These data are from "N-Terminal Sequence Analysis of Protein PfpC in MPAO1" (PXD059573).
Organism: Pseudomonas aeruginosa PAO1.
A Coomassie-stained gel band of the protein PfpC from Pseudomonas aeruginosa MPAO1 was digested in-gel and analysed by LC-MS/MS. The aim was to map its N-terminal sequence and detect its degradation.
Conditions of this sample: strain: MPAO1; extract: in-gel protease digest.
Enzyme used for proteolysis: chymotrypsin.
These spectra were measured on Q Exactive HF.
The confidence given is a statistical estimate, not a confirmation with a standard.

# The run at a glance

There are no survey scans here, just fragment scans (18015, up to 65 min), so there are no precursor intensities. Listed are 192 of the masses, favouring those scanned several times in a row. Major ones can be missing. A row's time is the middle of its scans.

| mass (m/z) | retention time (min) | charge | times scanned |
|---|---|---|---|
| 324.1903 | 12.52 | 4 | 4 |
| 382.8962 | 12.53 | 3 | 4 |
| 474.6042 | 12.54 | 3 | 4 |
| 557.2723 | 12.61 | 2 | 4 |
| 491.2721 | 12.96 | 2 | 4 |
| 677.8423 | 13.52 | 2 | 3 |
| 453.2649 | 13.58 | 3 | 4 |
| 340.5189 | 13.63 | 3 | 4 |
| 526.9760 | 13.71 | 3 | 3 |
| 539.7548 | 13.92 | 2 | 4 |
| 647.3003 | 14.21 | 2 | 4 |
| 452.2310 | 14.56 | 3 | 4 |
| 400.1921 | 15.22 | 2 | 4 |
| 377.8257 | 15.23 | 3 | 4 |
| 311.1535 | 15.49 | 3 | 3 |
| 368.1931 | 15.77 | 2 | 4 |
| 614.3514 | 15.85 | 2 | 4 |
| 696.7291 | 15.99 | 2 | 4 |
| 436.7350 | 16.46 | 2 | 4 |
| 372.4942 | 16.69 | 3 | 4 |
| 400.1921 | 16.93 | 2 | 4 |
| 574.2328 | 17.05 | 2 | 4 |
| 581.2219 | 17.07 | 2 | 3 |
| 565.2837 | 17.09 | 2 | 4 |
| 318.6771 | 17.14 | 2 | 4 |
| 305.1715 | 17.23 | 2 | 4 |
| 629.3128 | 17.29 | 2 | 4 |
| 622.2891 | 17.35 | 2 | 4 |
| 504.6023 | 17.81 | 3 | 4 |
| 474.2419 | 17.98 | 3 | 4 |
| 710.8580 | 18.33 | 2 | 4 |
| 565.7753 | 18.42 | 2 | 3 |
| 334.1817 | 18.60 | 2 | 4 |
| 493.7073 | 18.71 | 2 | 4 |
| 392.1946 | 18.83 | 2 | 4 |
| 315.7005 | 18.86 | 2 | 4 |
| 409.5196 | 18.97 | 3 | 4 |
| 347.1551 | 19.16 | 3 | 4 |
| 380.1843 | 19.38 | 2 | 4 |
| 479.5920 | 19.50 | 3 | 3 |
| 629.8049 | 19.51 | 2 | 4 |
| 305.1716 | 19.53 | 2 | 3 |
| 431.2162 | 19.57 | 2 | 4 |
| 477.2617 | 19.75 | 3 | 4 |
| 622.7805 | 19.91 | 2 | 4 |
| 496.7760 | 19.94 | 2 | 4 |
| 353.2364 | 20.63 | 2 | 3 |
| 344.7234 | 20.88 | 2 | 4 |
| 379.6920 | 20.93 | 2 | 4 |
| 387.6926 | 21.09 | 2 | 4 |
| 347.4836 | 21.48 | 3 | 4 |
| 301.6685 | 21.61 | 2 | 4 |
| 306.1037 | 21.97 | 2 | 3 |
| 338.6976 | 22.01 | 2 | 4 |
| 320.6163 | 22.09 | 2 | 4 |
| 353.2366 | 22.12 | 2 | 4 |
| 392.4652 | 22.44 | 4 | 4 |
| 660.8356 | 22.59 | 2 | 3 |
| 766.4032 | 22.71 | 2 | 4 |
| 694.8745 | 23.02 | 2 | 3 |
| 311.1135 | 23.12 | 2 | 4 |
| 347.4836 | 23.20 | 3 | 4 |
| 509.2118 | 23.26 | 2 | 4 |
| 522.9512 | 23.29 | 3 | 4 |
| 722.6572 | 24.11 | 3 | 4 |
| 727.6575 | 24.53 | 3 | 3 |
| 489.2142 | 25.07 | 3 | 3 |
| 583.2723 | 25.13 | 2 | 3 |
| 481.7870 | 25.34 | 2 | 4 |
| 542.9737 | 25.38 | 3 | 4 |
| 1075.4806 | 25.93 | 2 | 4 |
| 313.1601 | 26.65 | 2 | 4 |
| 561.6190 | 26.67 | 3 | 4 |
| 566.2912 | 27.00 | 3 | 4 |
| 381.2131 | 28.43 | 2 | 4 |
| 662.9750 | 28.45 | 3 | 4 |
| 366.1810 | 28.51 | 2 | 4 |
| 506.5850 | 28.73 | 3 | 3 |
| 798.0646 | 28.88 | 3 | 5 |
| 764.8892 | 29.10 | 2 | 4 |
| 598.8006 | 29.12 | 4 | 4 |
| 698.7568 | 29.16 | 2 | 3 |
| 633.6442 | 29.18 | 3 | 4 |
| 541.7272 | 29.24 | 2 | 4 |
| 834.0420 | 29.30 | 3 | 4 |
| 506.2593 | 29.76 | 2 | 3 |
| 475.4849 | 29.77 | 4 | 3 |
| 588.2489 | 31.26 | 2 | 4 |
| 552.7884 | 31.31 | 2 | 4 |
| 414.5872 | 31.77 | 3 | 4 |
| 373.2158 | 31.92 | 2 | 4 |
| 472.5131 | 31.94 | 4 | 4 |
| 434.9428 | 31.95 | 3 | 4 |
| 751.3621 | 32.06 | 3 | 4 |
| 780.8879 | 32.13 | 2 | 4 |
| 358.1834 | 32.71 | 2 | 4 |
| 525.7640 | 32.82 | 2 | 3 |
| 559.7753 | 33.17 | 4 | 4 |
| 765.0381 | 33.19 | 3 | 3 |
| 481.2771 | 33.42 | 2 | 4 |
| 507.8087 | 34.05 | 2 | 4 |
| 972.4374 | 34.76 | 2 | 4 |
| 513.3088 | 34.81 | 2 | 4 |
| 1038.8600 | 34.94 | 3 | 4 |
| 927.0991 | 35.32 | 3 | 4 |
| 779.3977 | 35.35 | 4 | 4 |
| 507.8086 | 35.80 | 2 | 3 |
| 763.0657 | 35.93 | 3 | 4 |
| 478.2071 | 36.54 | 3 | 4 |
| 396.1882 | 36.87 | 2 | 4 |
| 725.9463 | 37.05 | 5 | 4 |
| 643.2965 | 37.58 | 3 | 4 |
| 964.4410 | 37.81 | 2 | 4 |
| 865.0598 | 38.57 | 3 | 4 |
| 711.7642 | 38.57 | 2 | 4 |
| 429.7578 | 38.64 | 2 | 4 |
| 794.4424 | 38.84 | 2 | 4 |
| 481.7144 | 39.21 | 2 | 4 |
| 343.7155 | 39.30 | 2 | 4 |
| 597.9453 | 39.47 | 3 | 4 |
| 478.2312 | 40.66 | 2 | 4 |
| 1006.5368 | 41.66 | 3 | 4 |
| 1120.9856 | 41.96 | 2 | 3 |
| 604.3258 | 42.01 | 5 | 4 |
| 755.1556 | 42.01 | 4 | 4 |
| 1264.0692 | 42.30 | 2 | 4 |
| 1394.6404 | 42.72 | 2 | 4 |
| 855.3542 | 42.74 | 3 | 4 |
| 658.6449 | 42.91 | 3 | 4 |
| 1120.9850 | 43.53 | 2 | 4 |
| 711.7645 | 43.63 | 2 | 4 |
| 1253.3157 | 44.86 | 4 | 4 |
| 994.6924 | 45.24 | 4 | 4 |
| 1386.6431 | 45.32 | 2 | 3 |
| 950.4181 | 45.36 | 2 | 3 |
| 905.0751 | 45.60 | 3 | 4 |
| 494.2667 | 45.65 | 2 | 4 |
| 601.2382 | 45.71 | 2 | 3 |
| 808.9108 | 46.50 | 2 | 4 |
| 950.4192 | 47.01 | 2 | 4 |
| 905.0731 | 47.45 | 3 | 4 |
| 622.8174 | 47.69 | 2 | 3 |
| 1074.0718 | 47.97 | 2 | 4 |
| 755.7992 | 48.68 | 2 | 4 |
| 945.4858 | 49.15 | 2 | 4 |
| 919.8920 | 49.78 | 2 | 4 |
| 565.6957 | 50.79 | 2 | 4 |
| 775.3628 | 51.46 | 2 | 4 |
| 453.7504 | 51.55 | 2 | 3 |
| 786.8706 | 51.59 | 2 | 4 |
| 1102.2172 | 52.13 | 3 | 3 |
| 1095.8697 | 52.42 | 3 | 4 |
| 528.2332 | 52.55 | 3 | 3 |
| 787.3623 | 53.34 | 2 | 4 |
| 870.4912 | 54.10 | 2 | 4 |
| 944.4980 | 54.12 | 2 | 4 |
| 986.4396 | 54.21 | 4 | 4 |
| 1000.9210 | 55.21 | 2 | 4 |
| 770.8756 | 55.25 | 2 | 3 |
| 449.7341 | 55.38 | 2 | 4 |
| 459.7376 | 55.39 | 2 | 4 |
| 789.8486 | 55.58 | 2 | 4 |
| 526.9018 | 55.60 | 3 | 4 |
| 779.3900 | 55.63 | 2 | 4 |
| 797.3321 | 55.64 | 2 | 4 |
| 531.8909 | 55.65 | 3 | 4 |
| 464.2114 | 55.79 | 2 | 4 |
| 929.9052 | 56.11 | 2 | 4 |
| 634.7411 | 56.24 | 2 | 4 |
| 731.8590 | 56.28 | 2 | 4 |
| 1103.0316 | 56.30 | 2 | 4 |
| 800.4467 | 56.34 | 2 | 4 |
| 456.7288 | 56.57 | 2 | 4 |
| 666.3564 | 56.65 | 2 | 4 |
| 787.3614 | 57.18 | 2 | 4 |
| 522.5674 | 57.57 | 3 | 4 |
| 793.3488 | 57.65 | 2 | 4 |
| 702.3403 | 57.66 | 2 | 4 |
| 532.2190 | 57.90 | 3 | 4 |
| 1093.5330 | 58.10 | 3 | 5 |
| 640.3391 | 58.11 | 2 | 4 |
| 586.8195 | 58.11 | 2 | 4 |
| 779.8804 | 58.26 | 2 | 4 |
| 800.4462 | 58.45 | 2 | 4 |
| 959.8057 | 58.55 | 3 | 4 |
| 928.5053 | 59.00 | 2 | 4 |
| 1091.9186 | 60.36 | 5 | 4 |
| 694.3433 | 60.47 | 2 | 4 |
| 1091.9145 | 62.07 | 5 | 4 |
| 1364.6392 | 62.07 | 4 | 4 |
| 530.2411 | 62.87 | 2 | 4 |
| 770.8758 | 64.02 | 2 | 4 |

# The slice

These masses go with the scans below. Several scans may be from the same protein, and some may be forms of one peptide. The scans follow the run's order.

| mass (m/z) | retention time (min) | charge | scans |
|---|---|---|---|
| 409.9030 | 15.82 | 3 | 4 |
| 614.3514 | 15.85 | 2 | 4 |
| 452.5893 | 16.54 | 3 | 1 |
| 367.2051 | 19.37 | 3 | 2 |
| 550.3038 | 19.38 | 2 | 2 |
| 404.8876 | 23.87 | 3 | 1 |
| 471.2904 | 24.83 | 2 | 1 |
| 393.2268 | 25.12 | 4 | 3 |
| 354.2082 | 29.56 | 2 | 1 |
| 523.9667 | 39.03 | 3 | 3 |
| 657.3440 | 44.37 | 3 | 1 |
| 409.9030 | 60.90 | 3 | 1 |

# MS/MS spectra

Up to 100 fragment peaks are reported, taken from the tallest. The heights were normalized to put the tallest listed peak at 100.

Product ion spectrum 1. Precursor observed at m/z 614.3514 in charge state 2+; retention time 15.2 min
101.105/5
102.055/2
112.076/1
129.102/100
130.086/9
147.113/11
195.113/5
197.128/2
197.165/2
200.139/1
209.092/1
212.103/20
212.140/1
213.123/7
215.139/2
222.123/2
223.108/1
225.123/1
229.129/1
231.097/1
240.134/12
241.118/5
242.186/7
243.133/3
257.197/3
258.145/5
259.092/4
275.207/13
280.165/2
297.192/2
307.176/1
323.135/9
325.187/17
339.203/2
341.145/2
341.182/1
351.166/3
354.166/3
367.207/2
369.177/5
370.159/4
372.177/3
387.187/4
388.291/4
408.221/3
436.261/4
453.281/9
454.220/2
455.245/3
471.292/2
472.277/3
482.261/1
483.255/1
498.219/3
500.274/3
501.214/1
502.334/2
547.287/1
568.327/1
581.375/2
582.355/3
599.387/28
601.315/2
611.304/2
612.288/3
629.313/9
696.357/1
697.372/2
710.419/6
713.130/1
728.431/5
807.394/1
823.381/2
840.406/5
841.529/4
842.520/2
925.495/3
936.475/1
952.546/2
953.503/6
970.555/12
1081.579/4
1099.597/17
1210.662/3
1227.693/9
Peak annotations: 102.055 E immonium, 129.102 y1-H2O, 130.086 y1-NH3, 147.113 y1, 212.103 PN internal, 215.139 EI-CO internal, 225.123 EI-H2O internal, 231.097 EE-CO internal, 240.134 b2-H2O, 241.118 b2-NH3, 242.186 LK internal, 243.133 EI internal, 257.197 y2-H2O, 258.145 b2, 259.092 EE internal, 275.207 y2, 323.135 EPN-H2O internal, 325.187 PNL internal, 341.145 EPN internal, 354.166 EEI-H2O internal, 369.177 b3-H2O, 370.159 b3-NH3, 372.177 EEI internal, 387.187 b3, 388.291 y3, 453.281 PNLK internal, 472.277 a4, 482.261 b4-H2O, 500.274 b4, 502.334 y4, 582.355 y5-NH3, 599.387 y5, 601.315 a5, 611.304 b5-H2O, 612.288 b5-NH3, 629.313 b5, 710.419 y6-H2O, 728.431 y6, 823.381 b7-NH3, 840.406 b7, 936.475 b8-NH3, 952.546 y8-H2O, 970.555 y8, 1081.579 b9, 1099.597 y9, 1227.693 p
Proposed peptide: KEEIEPNLKK
Confidence: almost certain

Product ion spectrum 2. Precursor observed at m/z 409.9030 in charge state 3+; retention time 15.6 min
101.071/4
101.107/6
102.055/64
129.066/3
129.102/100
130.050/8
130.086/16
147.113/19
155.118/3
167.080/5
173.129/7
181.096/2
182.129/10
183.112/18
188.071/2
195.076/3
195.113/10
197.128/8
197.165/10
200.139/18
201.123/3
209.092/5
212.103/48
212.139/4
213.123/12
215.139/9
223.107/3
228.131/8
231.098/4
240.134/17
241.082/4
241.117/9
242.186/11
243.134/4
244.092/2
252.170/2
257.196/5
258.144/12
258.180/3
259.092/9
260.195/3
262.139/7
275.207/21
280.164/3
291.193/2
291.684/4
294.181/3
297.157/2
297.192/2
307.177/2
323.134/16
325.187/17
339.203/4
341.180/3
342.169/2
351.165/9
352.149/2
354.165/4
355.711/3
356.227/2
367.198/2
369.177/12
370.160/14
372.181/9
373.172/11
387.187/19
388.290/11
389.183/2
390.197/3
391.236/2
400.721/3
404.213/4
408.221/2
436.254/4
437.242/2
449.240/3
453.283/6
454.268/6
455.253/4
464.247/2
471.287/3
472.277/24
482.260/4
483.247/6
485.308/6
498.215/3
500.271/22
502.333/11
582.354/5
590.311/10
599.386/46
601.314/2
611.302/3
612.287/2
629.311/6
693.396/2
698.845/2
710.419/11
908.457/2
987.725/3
Same neutral mass as scan 1, at another charge and at about the same time. The peaks in common include scan 1's b3, b4, b5, y1, y2, y3, y4 and y5.
Peak annotations: 101.107 a1, 102.055 E immonium, 129.102 y1-H2O, 130.086 y1-NH3, 147.113 y1, 240.134 b2-H2O, 241.117 b2-NH3, 257.196 y2-H2O, 258.144 b2, 258.180 y2-NH3, 275.207 y2, 291.684 y5-NH3 2+, 325.187 PNL internal, 355.711 y6-H2O 2+, 356.227 NLK internal, 369.177 b3-H2O, 370.160 b3-NH3, 387.187 b3, 388.290 y3, 453.283 PNLK internal, 472.277 a4, 482.260 b4-H2O, 483.247 b4-NH3, 485.308 y4-NH3, 500.271 b4, 502.333 y4, 582.354 y5-NH3, 599.386 y5, 601.314 a5, 611.302 b5-H2O, 612.287 b5-NH3, 629.311 b5, 710.419 y6-H2O
Proposed peptide: KEEIEPNLKK
Confidence: almost certain

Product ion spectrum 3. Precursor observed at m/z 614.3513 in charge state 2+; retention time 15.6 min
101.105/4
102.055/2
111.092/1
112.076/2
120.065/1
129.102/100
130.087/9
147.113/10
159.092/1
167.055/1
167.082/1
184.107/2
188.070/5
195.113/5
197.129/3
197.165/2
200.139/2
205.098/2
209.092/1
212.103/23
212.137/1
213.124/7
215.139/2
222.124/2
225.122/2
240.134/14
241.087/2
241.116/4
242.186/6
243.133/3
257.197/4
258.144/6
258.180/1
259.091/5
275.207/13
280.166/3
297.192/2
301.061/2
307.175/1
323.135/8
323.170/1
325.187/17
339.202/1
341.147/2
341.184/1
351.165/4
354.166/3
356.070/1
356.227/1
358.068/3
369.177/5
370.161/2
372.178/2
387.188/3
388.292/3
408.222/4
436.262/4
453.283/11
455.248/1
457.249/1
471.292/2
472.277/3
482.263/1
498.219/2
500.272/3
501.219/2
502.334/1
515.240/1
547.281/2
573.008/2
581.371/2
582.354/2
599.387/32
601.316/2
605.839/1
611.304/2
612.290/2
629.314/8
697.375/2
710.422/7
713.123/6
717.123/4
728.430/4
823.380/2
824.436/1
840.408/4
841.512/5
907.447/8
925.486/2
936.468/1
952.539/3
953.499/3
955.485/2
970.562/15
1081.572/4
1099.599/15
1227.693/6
The same precursor as scan 1 and at about the same time. The peaks in common include that scan's y1, y2, y3, y4, y5, y6, y8 and y9.
Peak annotations: 102.055 E immonium, 129.102 y1-H2O, 130.087 y1-NH3, 147.113 y1, 240.134 b2-H2O, 241.116 b2-NH3, 257.197 y2-H2O, 258.144 b2, 258.180 y2-NH3, 275.207 y2, 323.135 EPN-H2O internal, 325.187 PNL internal, 341.147 EPN internal, 354.166 EEI-H2O internal, 356.227 NLK internal, 369.177 b3-H2O, 370.161 b3-NH3, 372.178 EEI internal, 387.188 b3, 388.292 y3, 453.283 PNLK internal, 472.277 a4, 482.263 b4-H2O, 500.272 b4, 501.219 EEIE internal, 502.334 y4, 582.354 y5-NH3, 599.387 y5, 601.316 a5, 605.839 p-NH3 2+, 611.304 b5-H2O, 612.290 b5-NH3, 629.314 b5, 710.422 y6-H2O, 728.430 y6, 823.380 b7-NH3, 840.408 b7, 841.512 y7, 936.468 b8-NH3, 952.539 y8-H2O, 953.499 b8, 970.562 y8, 1099.599 y9, 1227.693 p
Proposed peptide: KEEIEPNLKK
Confidence: almost certain

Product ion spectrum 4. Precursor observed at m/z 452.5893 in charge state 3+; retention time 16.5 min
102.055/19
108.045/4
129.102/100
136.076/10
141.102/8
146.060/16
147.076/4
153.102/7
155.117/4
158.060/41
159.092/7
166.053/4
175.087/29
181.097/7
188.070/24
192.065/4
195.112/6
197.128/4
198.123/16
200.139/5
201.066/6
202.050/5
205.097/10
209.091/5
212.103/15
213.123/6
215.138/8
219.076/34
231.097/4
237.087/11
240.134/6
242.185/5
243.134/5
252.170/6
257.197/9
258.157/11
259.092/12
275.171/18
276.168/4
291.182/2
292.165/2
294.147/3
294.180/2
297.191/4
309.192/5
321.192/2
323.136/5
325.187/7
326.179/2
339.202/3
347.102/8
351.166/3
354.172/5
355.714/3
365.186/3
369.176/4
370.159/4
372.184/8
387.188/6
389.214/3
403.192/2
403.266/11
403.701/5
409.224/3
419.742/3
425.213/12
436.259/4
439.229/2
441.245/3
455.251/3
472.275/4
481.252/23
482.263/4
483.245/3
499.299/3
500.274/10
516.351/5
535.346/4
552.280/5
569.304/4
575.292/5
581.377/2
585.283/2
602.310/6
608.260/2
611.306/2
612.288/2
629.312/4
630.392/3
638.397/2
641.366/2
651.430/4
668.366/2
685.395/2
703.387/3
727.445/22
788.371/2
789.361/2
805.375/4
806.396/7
Compared with scan 1, the neutral mass is about 128.06 Da heavier. Shared peaks include that scan's b3, b4 and b5. Shifted by that mass: that scan's y1 to 275.171 (y3 here), y2 to 403.266 (y4 here), y3 to 516.351 (y5 here), y4 to 630.392 (y6 here), y5 to 727.445 (y7 here).
Peak annotations: 102.055 E immonium, 147.076 y2, 240.134 b2-H2O, 275.171 y3, 355.714 y7-NH3 2+, 369.176 b3-H2O, 370.159 b3-NH3, 387.188 b3, 403.266 y4, 419.742 y8-H2O 2+, 472.275 a4, 482.263 b4-H2O, 483.245 b4-NH3, 500.274 b4, 516.351 y5, 611.306 b5-H2O, 612.288 b5-NH3, 629.312 b5, 630.392 y6, 727.445 y7
Proposed peptide: KEEIEPNLKKGA
Confidence: highly likely

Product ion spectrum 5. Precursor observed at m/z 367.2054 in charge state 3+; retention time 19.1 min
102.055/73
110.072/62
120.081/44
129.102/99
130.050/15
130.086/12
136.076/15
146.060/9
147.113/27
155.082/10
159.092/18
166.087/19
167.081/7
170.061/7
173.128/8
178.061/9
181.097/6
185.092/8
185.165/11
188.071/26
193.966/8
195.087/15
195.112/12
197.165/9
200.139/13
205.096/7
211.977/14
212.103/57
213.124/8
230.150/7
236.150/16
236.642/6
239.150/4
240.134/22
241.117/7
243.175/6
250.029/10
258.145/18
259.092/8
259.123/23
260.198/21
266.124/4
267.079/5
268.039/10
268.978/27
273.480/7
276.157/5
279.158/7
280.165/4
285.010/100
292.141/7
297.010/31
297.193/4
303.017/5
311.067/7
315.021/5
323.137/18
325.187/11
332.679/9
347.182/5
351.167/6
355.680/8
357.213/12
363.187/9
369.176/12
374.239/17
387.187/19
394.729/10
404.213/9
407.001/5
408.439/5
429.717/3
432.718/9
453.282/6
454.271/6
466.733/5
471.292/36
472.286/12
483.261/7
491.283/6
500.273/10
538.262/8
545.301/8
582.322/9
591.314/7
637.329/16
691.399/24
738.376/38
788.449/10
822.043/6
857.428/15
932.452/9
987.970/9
Relative to scan 2, the neutral mass is about 128.09 Da lighter. Recurring here: scan 2's b2, b3, b4 and y1. Moved by the same mass: scan 2's y3 to 260.198 (y2 here), y4 to 374.239 (y3 here), y5 to 471.292 (y4 here).
Peak annotations: 102.055 E immonium, 129.102 y1-H2O, 130.086 y1-NH3, 147.113 y1, 185.092 b3-H2O 2+, 230.150 a2, 236.150 y4 2+, 240.134 b2-H2O, 241.117 b2-NH3, 258.145 b2, 260.198 y2, 357.213 y6 2+, 369.176 b3-H2O, 374.239 y3, 387.187 b3, 453.282 y4-H2O, 454.271 y4-NH3, 471.292 y4, 500.273 b4, 582.322 y5-H2O
Proposed peptide: KEEIEPNLK
Confidence: almost certain

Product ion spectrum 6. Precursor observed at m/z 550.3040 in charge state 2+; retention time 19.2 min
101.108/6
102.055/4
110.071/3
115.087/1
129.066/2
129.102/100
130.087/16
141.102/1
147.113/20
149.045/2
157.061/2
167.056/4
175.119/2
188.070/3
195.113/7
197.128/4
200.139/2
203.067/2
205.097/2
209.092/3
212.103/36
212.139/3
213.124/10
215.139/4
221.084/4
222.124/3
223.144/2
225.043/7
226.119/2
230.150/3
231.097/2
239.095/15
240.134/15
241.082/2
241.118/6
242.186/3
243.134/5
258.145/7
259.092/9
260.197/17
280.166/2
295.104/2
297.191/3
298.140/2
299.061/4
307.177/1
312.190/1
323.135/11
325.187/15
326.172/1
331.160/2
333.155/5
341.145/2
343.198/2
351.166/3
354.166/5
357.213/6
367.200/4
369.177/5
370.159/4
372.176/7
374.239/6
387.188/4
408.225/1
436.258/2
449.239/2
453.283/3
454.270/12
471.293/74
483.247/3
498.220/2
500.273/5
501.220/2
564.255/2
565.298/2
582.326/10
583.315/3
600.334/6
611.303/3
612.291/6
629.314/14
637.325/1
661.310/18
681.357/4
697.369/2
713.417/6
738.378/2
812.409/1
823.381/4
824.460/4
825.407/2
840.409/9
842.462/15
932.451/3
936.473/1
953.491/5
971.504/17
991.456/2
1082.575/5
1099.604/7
Same neutral mass as scan 5, in a different charge state and at about the same time. Shared peaks include that scan's b2, b3, b4, y1, y2, y3, y4 and y6 2+.
Peak annotations: 101.108 a1, 102.055 E immonium, 129.102 y1-H2O, 130.087 y1-NH3, 147.113 y1, 212.103 PN internal, 215.139 EI-CO internal, 230.150 a2, 231.097 EE-CO internal, 240.134 b2-H2O, 241.082 EE-H2O internal, 241.118 b2-NH3, 242.186 y2-H2O, 243.134 EI internal, 258.145 b2, 259.092 EE internal, 260.197 y2, 323.135 EPN-H2O internal, 325.187 PNL internal, 341.145 EPN internal, 354.166 EEI-H2O internal, 357.213 y6 2+, 369.177 b3-H2O, 370.159 b3-NH3, 372.176 EEI internal, 374.239 y3, 387.188 b3, 453.283 y4-H2O, 454.270 y4-NH3, 471.293 y4, 483.247 b4-NH3, 500.273 b4, 501.220 EEIE internal, 582.326 y5-H2O, 600.334 y5, 611.303 b5-H2O, 612.291 b5-NH3, 629.314 b5, 713.417 y6, 812.409 a7, 823.381 b7-NH3, 840.409 b7, 842.462 y7, 936.473 b8-NH3, 953.491 b8, 971.504 y8, 1099.604 p
Proposed peptide: KEEIEPNLK
Confidence: almost certain

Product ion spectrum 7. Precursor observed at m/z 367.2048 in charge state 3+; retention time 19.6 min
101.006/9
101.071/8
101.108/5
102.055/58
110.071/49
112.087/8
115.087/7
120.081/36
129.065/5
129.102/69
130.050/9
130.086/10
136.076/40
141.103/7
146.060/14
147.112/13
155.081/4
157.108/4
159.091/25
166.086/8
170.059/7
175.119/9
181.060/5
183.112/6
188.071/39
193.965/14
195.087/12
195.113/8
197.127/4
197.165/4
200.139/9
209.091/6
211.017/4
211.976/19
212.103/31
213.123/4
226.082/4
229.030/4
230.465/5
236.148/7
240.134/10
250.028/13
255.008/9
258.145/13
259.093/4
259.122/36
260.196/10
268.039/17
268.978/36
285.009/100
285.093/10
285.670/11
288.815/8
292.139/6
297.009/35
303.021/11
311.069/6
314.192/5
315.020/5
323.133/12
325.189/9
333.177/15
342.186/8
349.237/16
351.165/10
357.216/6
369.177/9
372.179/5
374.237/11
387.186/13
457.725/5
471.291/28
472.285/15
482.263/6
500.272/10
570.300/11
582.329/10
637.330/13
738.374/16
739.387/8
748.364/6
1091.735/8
Same neutral mass as scan 6, at another charge and at about the same time. Recurring here: scan 6's b2, b3, b4, y1, y2, y3, y4 and y6 2+.
Peak annotations: 101.108 a1, 102.055 E immonium, 129.102 y1-H2O, 130.086 y1-NH3, 147.112 y1, 236.148 y4 2+, 240.134 b2-H2O, 258.145 b2, 260.196 y2, 357.216 y6 2+, 369.177 b3-H2O, 374.237 y3, 387.186 b3, 471.291 y4, 482.263 b4-H2O, 500.272 b4, 582.329 y5-H2O
Proposed peptide: KEEIEPNLK
Confidence: highly likely

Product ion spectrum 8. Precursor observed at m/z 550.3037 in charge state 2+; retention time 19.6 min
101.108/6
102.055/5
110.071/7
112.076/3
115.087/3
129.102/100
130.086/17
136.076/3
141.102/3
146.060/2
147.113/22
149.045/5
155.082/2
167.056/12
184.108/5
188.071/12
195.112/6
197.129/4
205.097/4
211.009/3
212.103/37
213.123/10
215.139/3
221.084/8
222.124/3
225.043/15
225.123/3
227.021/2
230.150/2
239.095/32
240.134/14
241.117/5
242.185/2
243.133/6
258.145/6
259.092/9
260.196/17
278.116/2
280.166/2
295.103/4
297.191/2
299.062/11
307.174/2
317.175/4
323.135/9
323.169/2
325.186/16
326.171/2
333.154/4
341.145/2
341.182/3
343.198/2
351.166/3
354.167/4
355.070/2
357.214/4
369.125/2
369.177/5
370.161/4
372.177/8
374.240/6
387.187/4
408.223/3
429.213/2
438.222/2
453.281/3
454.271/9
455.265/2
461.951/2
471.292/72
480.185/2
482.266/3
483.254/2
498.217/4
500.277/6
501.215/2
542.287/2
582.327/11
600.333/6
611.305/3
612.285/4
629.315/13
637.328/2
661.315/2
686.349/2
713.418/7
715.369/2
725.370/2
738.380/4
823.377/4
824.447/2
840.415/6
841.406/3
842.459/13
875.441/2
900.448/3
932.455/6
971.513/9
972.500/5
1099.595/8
Same neutral mass as scan 7, in a different charge state and at about the same time. The peaks in common include scan 7's b2, b3, b4, y1, y2, y3, y4 and y6 2+.
Peak annotations: 101.108 a1, 102.055 E immonium, 129.102 y1-H2O, 130.086 y1-NH3, 147.113 y1, 230.150 a2, 240.134 b2-H2O, 241.117 b2-NH3, 242.185 y2-H2O, 258.145 b2, 260.196 y2, 323.135 EPN-H2O internal, 325.186 PNL internal, 341.145 EPN internal, 354.167 EEI-H2O internal, 357.214 y6 2+, 369.177 b3-H2O, 370.161 b3-NH3, 372.177 EEI internal, 374.240 y3, 387.187 b3, 453.281 y4-H2O, 454.271 y4-NH3, 471.292 y4, 482.266 b4-H2O, 500.277 b4, 582.327 y5-H2O, 600.333 y5, 611.305 b5-H2O, 612.285 b5-NH3, 629.315 b5, 713.418 y6, 823.377 b7-NH3, 824.447 y7-H2O, 840.415 b7, 842.459 y7, 971.513 y8, 1099.595 p
Proposed peptide: KEEIEPNLK
Confidence: almost certain

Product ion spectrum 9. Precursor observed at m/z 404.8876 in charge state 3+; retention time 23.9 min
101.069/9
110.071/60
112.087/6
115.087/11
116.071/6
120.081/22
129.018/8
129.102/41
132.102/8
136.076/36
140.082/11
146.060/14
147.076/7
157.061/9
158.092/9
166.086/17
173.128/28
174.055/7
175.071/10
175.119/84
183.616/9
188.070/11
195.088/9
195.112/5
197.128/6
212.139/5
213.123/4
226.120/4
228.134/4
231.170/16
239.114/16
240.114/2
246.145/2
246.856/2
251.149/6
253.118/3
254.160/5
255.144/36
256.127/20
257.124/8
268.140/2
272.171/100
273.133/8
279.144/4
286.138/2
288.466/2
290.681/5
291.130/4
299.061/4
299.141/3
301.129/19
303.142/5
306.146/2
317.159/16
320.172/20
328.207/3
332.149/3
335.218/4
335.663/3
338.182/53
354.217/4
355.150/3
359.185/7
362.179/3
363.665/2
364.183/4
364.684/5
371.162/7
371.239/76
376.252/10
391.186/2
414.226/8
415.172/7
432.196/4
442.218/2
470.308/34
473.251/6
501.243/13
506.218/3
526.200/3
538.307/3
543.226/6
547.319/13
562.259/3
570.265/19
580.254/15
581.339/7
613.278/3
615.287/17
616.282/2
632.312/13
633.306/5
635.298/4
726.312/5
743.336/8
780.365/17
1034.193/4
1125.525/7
Peak annotations: 101.069 Q immonium, 110.071 H immonium, 112.087 R-NH3 immonium, 136.076 Y immonium, 158.092 y1-NH3, 173.128 a2, 175.119 y1, 197.128 VP internal, 228.134 QV internal, 251.149 IH internal, 254.160 y2-H2O, 255.144 y2-NH3, 272.171 y2, 273.133 HY-CO internal, 299.141 b5-H2O 2+, 301.129 HY internal, 320.172 b3-H2O, 338.182 b3, 354.217 y3-NH3, 363.665 b6-NH3 2+, 371.239 y3, 415.172 HYN internal, 470.308 y4, 473.251 a4, 501.243 b4, 543.226 HYNQ internal, 581.339 y5-NH3, 615.287 b5, 726.312 b6-NH3
Proposed peptide: SIHYNQVVPR
Confidence: almost certain

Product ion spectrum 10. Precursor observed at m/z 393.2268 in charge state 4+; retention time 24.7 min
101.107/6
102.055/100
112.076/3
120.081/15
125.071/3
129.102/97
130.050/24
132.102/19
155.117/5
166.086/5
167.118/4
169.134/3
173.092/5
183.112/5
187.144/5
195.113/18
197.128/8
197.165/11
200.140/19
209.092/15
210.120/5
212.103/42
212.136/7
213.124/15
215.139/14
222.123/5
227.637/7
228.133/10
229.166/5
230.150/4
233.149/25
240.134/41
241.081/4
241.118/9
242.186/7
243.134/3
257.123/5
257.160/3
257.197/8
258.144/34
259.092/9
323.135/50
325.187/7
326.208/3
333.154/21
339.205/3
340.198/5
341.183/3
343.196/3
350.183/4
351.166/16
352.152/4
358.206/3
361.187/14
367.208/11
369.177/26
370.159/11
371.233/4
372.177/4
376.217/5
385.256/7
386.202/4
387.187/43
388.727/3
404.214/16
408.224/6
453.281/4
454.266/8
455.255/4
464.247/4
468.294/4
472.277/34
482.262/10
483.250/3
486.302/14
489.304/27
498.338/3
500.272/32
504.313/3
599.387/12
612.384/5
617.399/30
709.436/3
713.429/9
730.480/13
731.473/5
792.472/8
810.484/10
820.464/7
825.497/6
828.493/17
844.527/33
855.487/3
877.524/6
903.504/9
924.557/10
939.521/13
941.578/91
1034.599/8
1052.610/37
Against scan 4, the neutral mass is about 214.13 Da heavier. The peaks in common include that scan's b3 and b4. Moved by the same mass: scan 4's y3 to 489.304 (y5 here), y4 to 617.399 (y6 here), y5 to 730.480 (y7 here), y6 to 844.527 (y8 here), y7 to 941.578 (y9 here).
Peak annotations: 101.107 a1, 102.055 E immonium, 132.102 y1, 173.092 AT internal, 200.140 NL-CO internal, 212.103 PN internal, 215.139 y2-H2O, 228.133 NL internal, 230.150 a2, 233.149 y2, 240.134 b2-H2O, 241.081 EE-H2O internal, 241.118 b2-NH3, 242.186 LK internal, 243.134 EI internal, 257.160 KGA internal, 257.197 KK internal, 258.144 b2, 259.092 EE internal, 325.187 PNL internal, 343.196 y4-H2O, 358.206 KGAT internal, 369.177 b3-H2O, 370.159 b3-NH3, 372.177 EEI internal, 385.256 KKGA internal, 387.187 b3, 388.727 p-H2O 4+, 453.281 PNLK internal, 472.277 y5-NH3, 482.262 b4-H2O, 483.250 b4-NH3, 489.304 y5, 500.272 b4, 599.387 y6-H2O, 617.399 y6, 730.480 y7, 844.527 y8, 924.557 y9-NH3, 941.578 y9, 1052.610 y10-H2O
Proposed peptide: KEEIEPNLKKGATL
Confidence: almost certain

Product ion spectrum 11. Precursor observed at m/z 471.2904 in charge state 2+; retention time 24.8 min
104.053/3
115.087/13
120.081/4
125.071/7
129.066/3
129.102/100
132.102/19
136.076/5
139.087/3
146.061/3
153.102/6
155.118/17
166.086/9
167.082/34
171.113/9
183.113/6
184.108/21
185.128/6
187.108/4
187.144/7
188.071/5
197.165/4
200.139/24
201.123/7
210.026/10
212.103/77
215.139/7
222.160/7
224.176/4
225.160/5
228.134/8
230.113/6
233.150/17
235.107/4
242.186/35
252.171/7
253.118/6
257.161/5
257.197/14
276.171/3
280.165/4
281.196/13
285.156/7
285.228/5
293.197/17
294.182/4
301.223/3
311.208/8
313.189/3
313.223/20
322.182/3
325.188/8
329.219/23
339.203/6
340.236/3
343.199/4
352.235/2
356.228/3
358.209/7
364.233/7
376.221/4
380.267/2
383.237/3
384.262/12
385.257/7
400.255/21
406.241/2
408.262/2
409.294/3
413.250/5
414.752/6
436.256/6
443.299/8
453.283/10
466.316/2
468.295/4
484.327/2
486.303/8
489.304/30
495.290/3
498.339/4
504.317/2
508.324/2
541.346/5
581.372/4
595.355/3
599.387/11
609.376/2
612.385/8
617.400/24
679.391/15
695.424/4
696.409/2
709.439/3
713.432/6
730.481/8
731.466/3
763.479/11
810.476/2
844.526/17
Against scan 10, this peptide measures about 628.31 Da lighter. Recurring here: that scan's y1, y2, y5, y6, y7 and y8.
Peak annotations: 132.102 y1, 184.108 a2, 212.103 b2, 215.139 y2-H2O, 230.113 GAT internal, 233.150 y2, 257.161 KGA internal, 325.188 b3, 343.199 y4-H2O, 356.228 NLK internal, 358.209 KGAT internal, 385.257 KKGA internal, 436.256 b4-NH3, 453.283 b4, 484.327 NLKK internal, 489.304 y5, 581.372 b5, 599.387 y6-H2O, 617.400 y6, 709.439 b7, 730.481 y7, 844.526 y8
Proposed peptide: PNLKKGATL
Confidence: almost certain

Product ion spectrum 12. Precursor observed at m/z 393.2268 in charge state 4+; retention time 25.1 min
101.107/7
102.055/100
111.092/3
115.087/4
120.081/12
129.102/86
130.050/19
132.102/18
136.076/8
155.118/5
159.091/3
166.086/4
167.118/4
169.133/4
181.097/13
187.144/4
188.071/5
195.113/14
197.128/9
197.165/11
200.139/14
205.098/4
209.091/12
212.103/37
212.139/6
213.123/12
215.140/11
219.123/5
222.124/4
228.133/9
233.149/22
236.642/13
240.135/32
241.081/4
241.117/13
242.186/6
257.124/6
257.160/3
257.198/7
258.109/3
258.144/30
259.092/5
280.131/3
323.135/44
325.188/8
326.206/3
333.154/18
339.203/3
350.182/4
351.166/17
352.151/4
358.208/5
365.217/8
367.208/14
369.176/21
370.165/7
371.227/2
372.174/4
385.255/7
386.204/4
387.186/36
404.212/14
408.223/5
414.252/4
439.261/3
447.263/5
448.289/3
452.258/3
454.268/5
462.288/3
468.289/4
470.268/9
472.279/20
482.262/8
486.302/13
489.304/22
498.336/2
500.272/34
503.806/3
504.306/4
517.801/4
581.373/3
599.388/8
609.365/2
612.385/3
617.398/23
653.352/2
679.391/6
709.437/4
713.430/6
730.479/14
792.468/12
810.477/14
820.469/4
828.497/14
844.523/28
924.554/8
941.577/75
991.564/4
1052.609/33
The same precursor as scan 10 and at about the same time. The peaks in common include scan 10's b4, y1, y2, y5, y6, y7, y8 and y9.
Peak annotations: 101.107 a1, 102.055 E immonium, 132.102 y1, 215.140 y2-H2O, 233.149 y2, 236.642 y5-NH3 2+, 240.135 b2-H2O, 241.117 b2-NH3, 257.160 KGA internal, 258.144 b2, 325.188 PNL internal, 358.208 KGAT internal, 369.176 b3-H2O, 370.165 b3-NH3, 372.174 EEI internal, 385.255 KKGA internal, 387.186 b3, 414.252 y8-NH3 2+, 462.288 y9-H2O 2+, 472.279 y5-NH3, 482.262 b4-H2O, 489.304 y5, 500.272 b4, 581.373 PNLKK internal, 599.388 y6-H2O, 617.398 y6, 730.479 y7, 844.523 y8, 924.554 y9-NH3, 941.577 y9, 1052.609 y10-H2O
Proposed peptide: KEEIEPNLKKGATL
Confidence: almost certain

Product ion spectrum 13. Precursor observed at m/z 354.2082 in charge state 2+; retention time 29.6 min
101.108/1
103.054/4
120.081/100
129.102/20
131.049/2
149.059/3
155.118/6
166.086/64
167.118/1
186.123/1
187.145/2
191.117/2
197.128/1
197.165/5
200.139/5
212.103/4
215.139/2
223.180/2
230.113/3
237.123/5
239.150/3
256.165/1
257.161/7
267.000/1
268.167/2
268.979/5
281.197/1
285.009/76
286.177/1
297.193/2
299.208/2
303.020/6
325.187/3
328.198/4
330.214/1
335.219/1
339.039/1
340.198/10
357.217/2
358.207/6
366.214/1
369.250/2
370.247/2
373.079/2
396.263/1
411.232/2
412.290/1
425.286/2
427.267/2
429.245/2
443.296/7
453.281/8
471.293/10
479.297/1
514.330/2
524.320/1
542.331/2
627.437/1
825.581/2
Peak annotations: 101.108 a1, 120.081 F immonium, 166.086 y1, 186.123 b2, 187.145 TL-CO internal, 197.128 TL-H2O internal, 212.103 GAT-H2O internal, 215.139 TL internal, 230.113 GAT internal, 237.123 y2, 239.150 b3-H2O, 257.161 b3, 268.167 ATL-H2O internal, 286.177 ATL internal, 330.214 a4, 340.198 b4-H2O, 358.207 b4, 443.296 a5, 453.281 b5-H2O, 471.293 b5, 524.320 b6-H2O, 542.331 b6
Proposed peptide: KGATLAF
Confidence: almost certain

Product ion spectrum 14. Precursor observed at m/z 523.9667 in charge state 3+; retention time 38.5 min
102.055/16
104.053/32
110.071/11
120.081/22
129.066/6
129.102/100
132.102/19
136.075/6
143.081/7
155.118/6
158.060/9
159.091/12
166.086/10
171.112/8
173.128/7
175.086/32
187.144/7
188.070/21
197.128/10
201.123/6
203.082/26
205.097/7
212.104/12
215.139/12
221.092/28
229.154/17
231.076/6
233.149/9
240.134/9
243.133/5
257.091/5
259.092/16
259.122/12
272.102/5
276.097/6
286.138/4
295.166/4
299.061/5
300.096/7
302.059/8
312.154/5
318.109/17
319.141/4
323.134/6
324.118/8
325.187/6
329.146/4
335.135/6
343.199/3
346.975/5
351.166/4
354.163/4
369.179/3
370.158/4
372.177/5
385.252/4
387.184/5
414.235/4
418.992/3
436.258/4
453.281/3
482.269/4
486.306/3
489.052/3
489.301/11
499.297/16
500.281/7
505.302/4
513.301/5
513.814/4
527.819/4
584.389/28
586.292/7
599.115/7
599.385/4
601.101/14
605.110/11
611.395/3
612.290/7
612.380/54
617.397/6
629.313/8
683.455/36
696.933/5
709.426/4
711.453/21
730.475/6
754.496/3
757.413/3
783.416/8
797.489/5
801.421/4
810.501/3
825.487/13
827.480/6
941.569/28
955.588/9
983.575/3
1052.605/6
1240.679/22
Same neutral mass as scan 10, in a different charge state, but 14 min later. Recurring here: scan 10's b3, y1, y2, y5, y6, y7 and y9.
Peak annotations: 102.055 E immonium, 132.102 y1, 215.139 y2-H2O, 233.149 y2, 240.134 b2-H2O, 343.199 y4-H2O, 369.179 b3-H2O, 370.158 b3-NH3, 387.184 b3, 482.269 b4-H2O, 489.301 y5, 599.385 y6-H2O, 612.290 b5-NH3, 617.397 y6, 629.313 b5, 730.475 y7, 941.569 y9, 1052.605 y10-H2O
Proposed peptide: KEEIEPNLKKGATL
Confidence: highly likely

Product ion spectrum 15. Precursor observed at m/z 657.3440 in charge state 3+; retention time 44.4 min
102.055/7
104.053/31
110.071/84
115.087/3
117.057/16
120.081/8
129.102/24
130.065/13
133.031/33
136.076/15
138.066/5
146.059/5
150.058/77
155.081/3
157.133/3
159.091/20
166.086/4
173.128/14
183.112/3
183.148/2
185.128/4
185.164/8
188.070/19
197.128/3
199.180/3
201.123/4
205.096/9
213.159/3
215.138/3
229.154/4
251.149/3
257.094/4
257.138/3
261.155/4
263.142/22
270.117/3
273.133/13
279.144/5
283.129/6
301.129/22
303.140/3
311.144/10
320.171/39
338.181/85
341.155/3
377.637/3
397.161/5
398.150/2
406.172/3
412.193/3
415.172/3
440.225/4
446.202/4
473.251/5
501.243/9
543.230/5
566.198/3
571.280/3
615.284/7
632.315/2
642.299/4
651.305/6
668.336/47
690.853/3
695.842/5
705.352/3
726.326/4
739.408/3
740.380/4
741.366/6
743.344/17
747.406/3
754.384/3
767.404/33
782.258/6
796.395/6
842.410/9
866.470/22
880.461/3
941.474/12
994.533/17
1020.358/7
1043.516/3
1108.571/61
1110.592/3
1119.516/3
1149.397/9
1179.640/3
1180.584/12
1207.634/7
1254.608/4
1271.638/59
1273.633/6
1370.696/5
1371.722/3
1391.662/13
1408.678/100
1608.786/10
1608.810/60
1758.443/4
Relative to scan 9, this peptide measures about 757.37 Da heavier. The peaks in common include that scan's b3, b4 and b5.
Peak annotations: 104.053 M immonium, 110.071 H immonium, 136.076 Y immonium, 150.058 y1, 173.128 a2, 183.112 b2-H2O, 201.123 b2, 263.142 y2, 320.171 b3-H2O, 338.181 b3, 406.172 YNQ internal, 415.172 HYN internal, 440.225 PRAD internal, 473.251 a4, 501.243 b4, 543.230 HYNQ internal, 615.284 b5, 668.336 PRADLD internal, 690.853 b12 2+, 705.352 y6, 726.326 b6-NH3, 743.344 b6, 796.395 b14-NH3 2+, 842.410 b7, 941.474 b8, 1110.592 y10-H2O, 1608.810 b14
Proposed peptide: SIHYNQVVPRADLDVIM
Confidence: almost certain

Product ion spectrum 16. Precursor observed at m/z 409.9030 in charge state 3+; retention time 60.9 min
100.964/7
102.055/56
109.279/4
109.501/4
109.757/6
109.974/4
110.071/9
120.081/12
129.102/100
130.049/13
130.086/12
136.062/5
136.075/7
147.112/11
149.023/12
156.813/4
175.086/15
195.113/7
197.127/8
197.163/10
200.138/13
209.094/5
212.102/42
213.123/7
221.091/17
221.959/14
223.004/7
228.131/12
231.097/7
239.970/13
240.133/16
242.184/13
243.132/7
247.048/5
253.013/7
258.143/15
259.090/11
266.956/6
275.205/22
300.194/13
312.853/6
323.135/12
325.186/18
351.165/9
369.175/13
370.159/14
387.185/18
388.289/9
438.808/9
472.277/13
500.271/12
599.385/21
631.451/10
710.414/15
Same precursor as scan 2, but 45 min later. The peaks in common include scan 2's b2, b3, b4, y1, y2, y3 and y5.
Peak annotations: 102.055 E immonium, 129.102 y1-H2O, 130.086 y1-NH3, 147.112 y1, 240.133 b2-H2O, 258.143 b2, 275.205 y2, 300.194 y5 2+, 325.186 PNL internal, 369.175 b3-H2O, 370.159 b3-NH3, 387.185 b3, 388.289 y3, 472.277 a4, 500.271 b4, 599.385 y5, 710.414 y6-H2O
Proposed peptide: KEEIEPNLKK
Confidence: almost certain

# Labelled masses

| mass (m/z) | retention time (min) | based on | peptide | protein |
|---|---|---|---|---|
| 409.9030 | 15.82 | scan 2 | KEEIEPNLKK | ilvC |
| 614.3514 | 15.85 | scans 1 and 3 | KEEIEPNLKK | ilvC |
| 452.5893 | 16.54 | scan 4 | KEEIEPNLKKGA | ilvC |
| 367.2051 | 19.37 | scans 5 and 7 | KEEIEPNLK | ilvC |
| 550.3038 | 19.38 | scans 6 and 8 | KEEIEPNLK | ilvC |
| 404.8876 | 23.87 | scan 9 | SIHYNQVVPR | ilvC |
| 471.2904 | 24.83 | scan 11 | PNLKKGATL | ilvC |
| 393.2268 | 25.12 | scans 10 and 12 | KEEIEPNLKKGATL | ilvC |
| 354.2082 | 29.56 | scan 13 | KGATLAF | ilvC |
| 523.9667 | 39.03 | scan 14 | KEEIEPNLKKGATL | ilvC |
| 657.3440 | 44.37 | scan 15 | SIHYNQVVPRADLDVIM | ilvC |
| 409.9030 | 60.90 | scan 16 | KEEIEPNLKK | ilvC |

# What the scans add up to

- Scans 1, 2, 3, 4, 5, 6, 7, 8, 9, 10, 11, 12, 13, 14, 15 and 16: 8 peptides of Ketol-acid reductoisomerase (NADP(+)) (ilvC, Q9HVA2). These scans cover residues 90-105 and 110-126 of its 338 residues.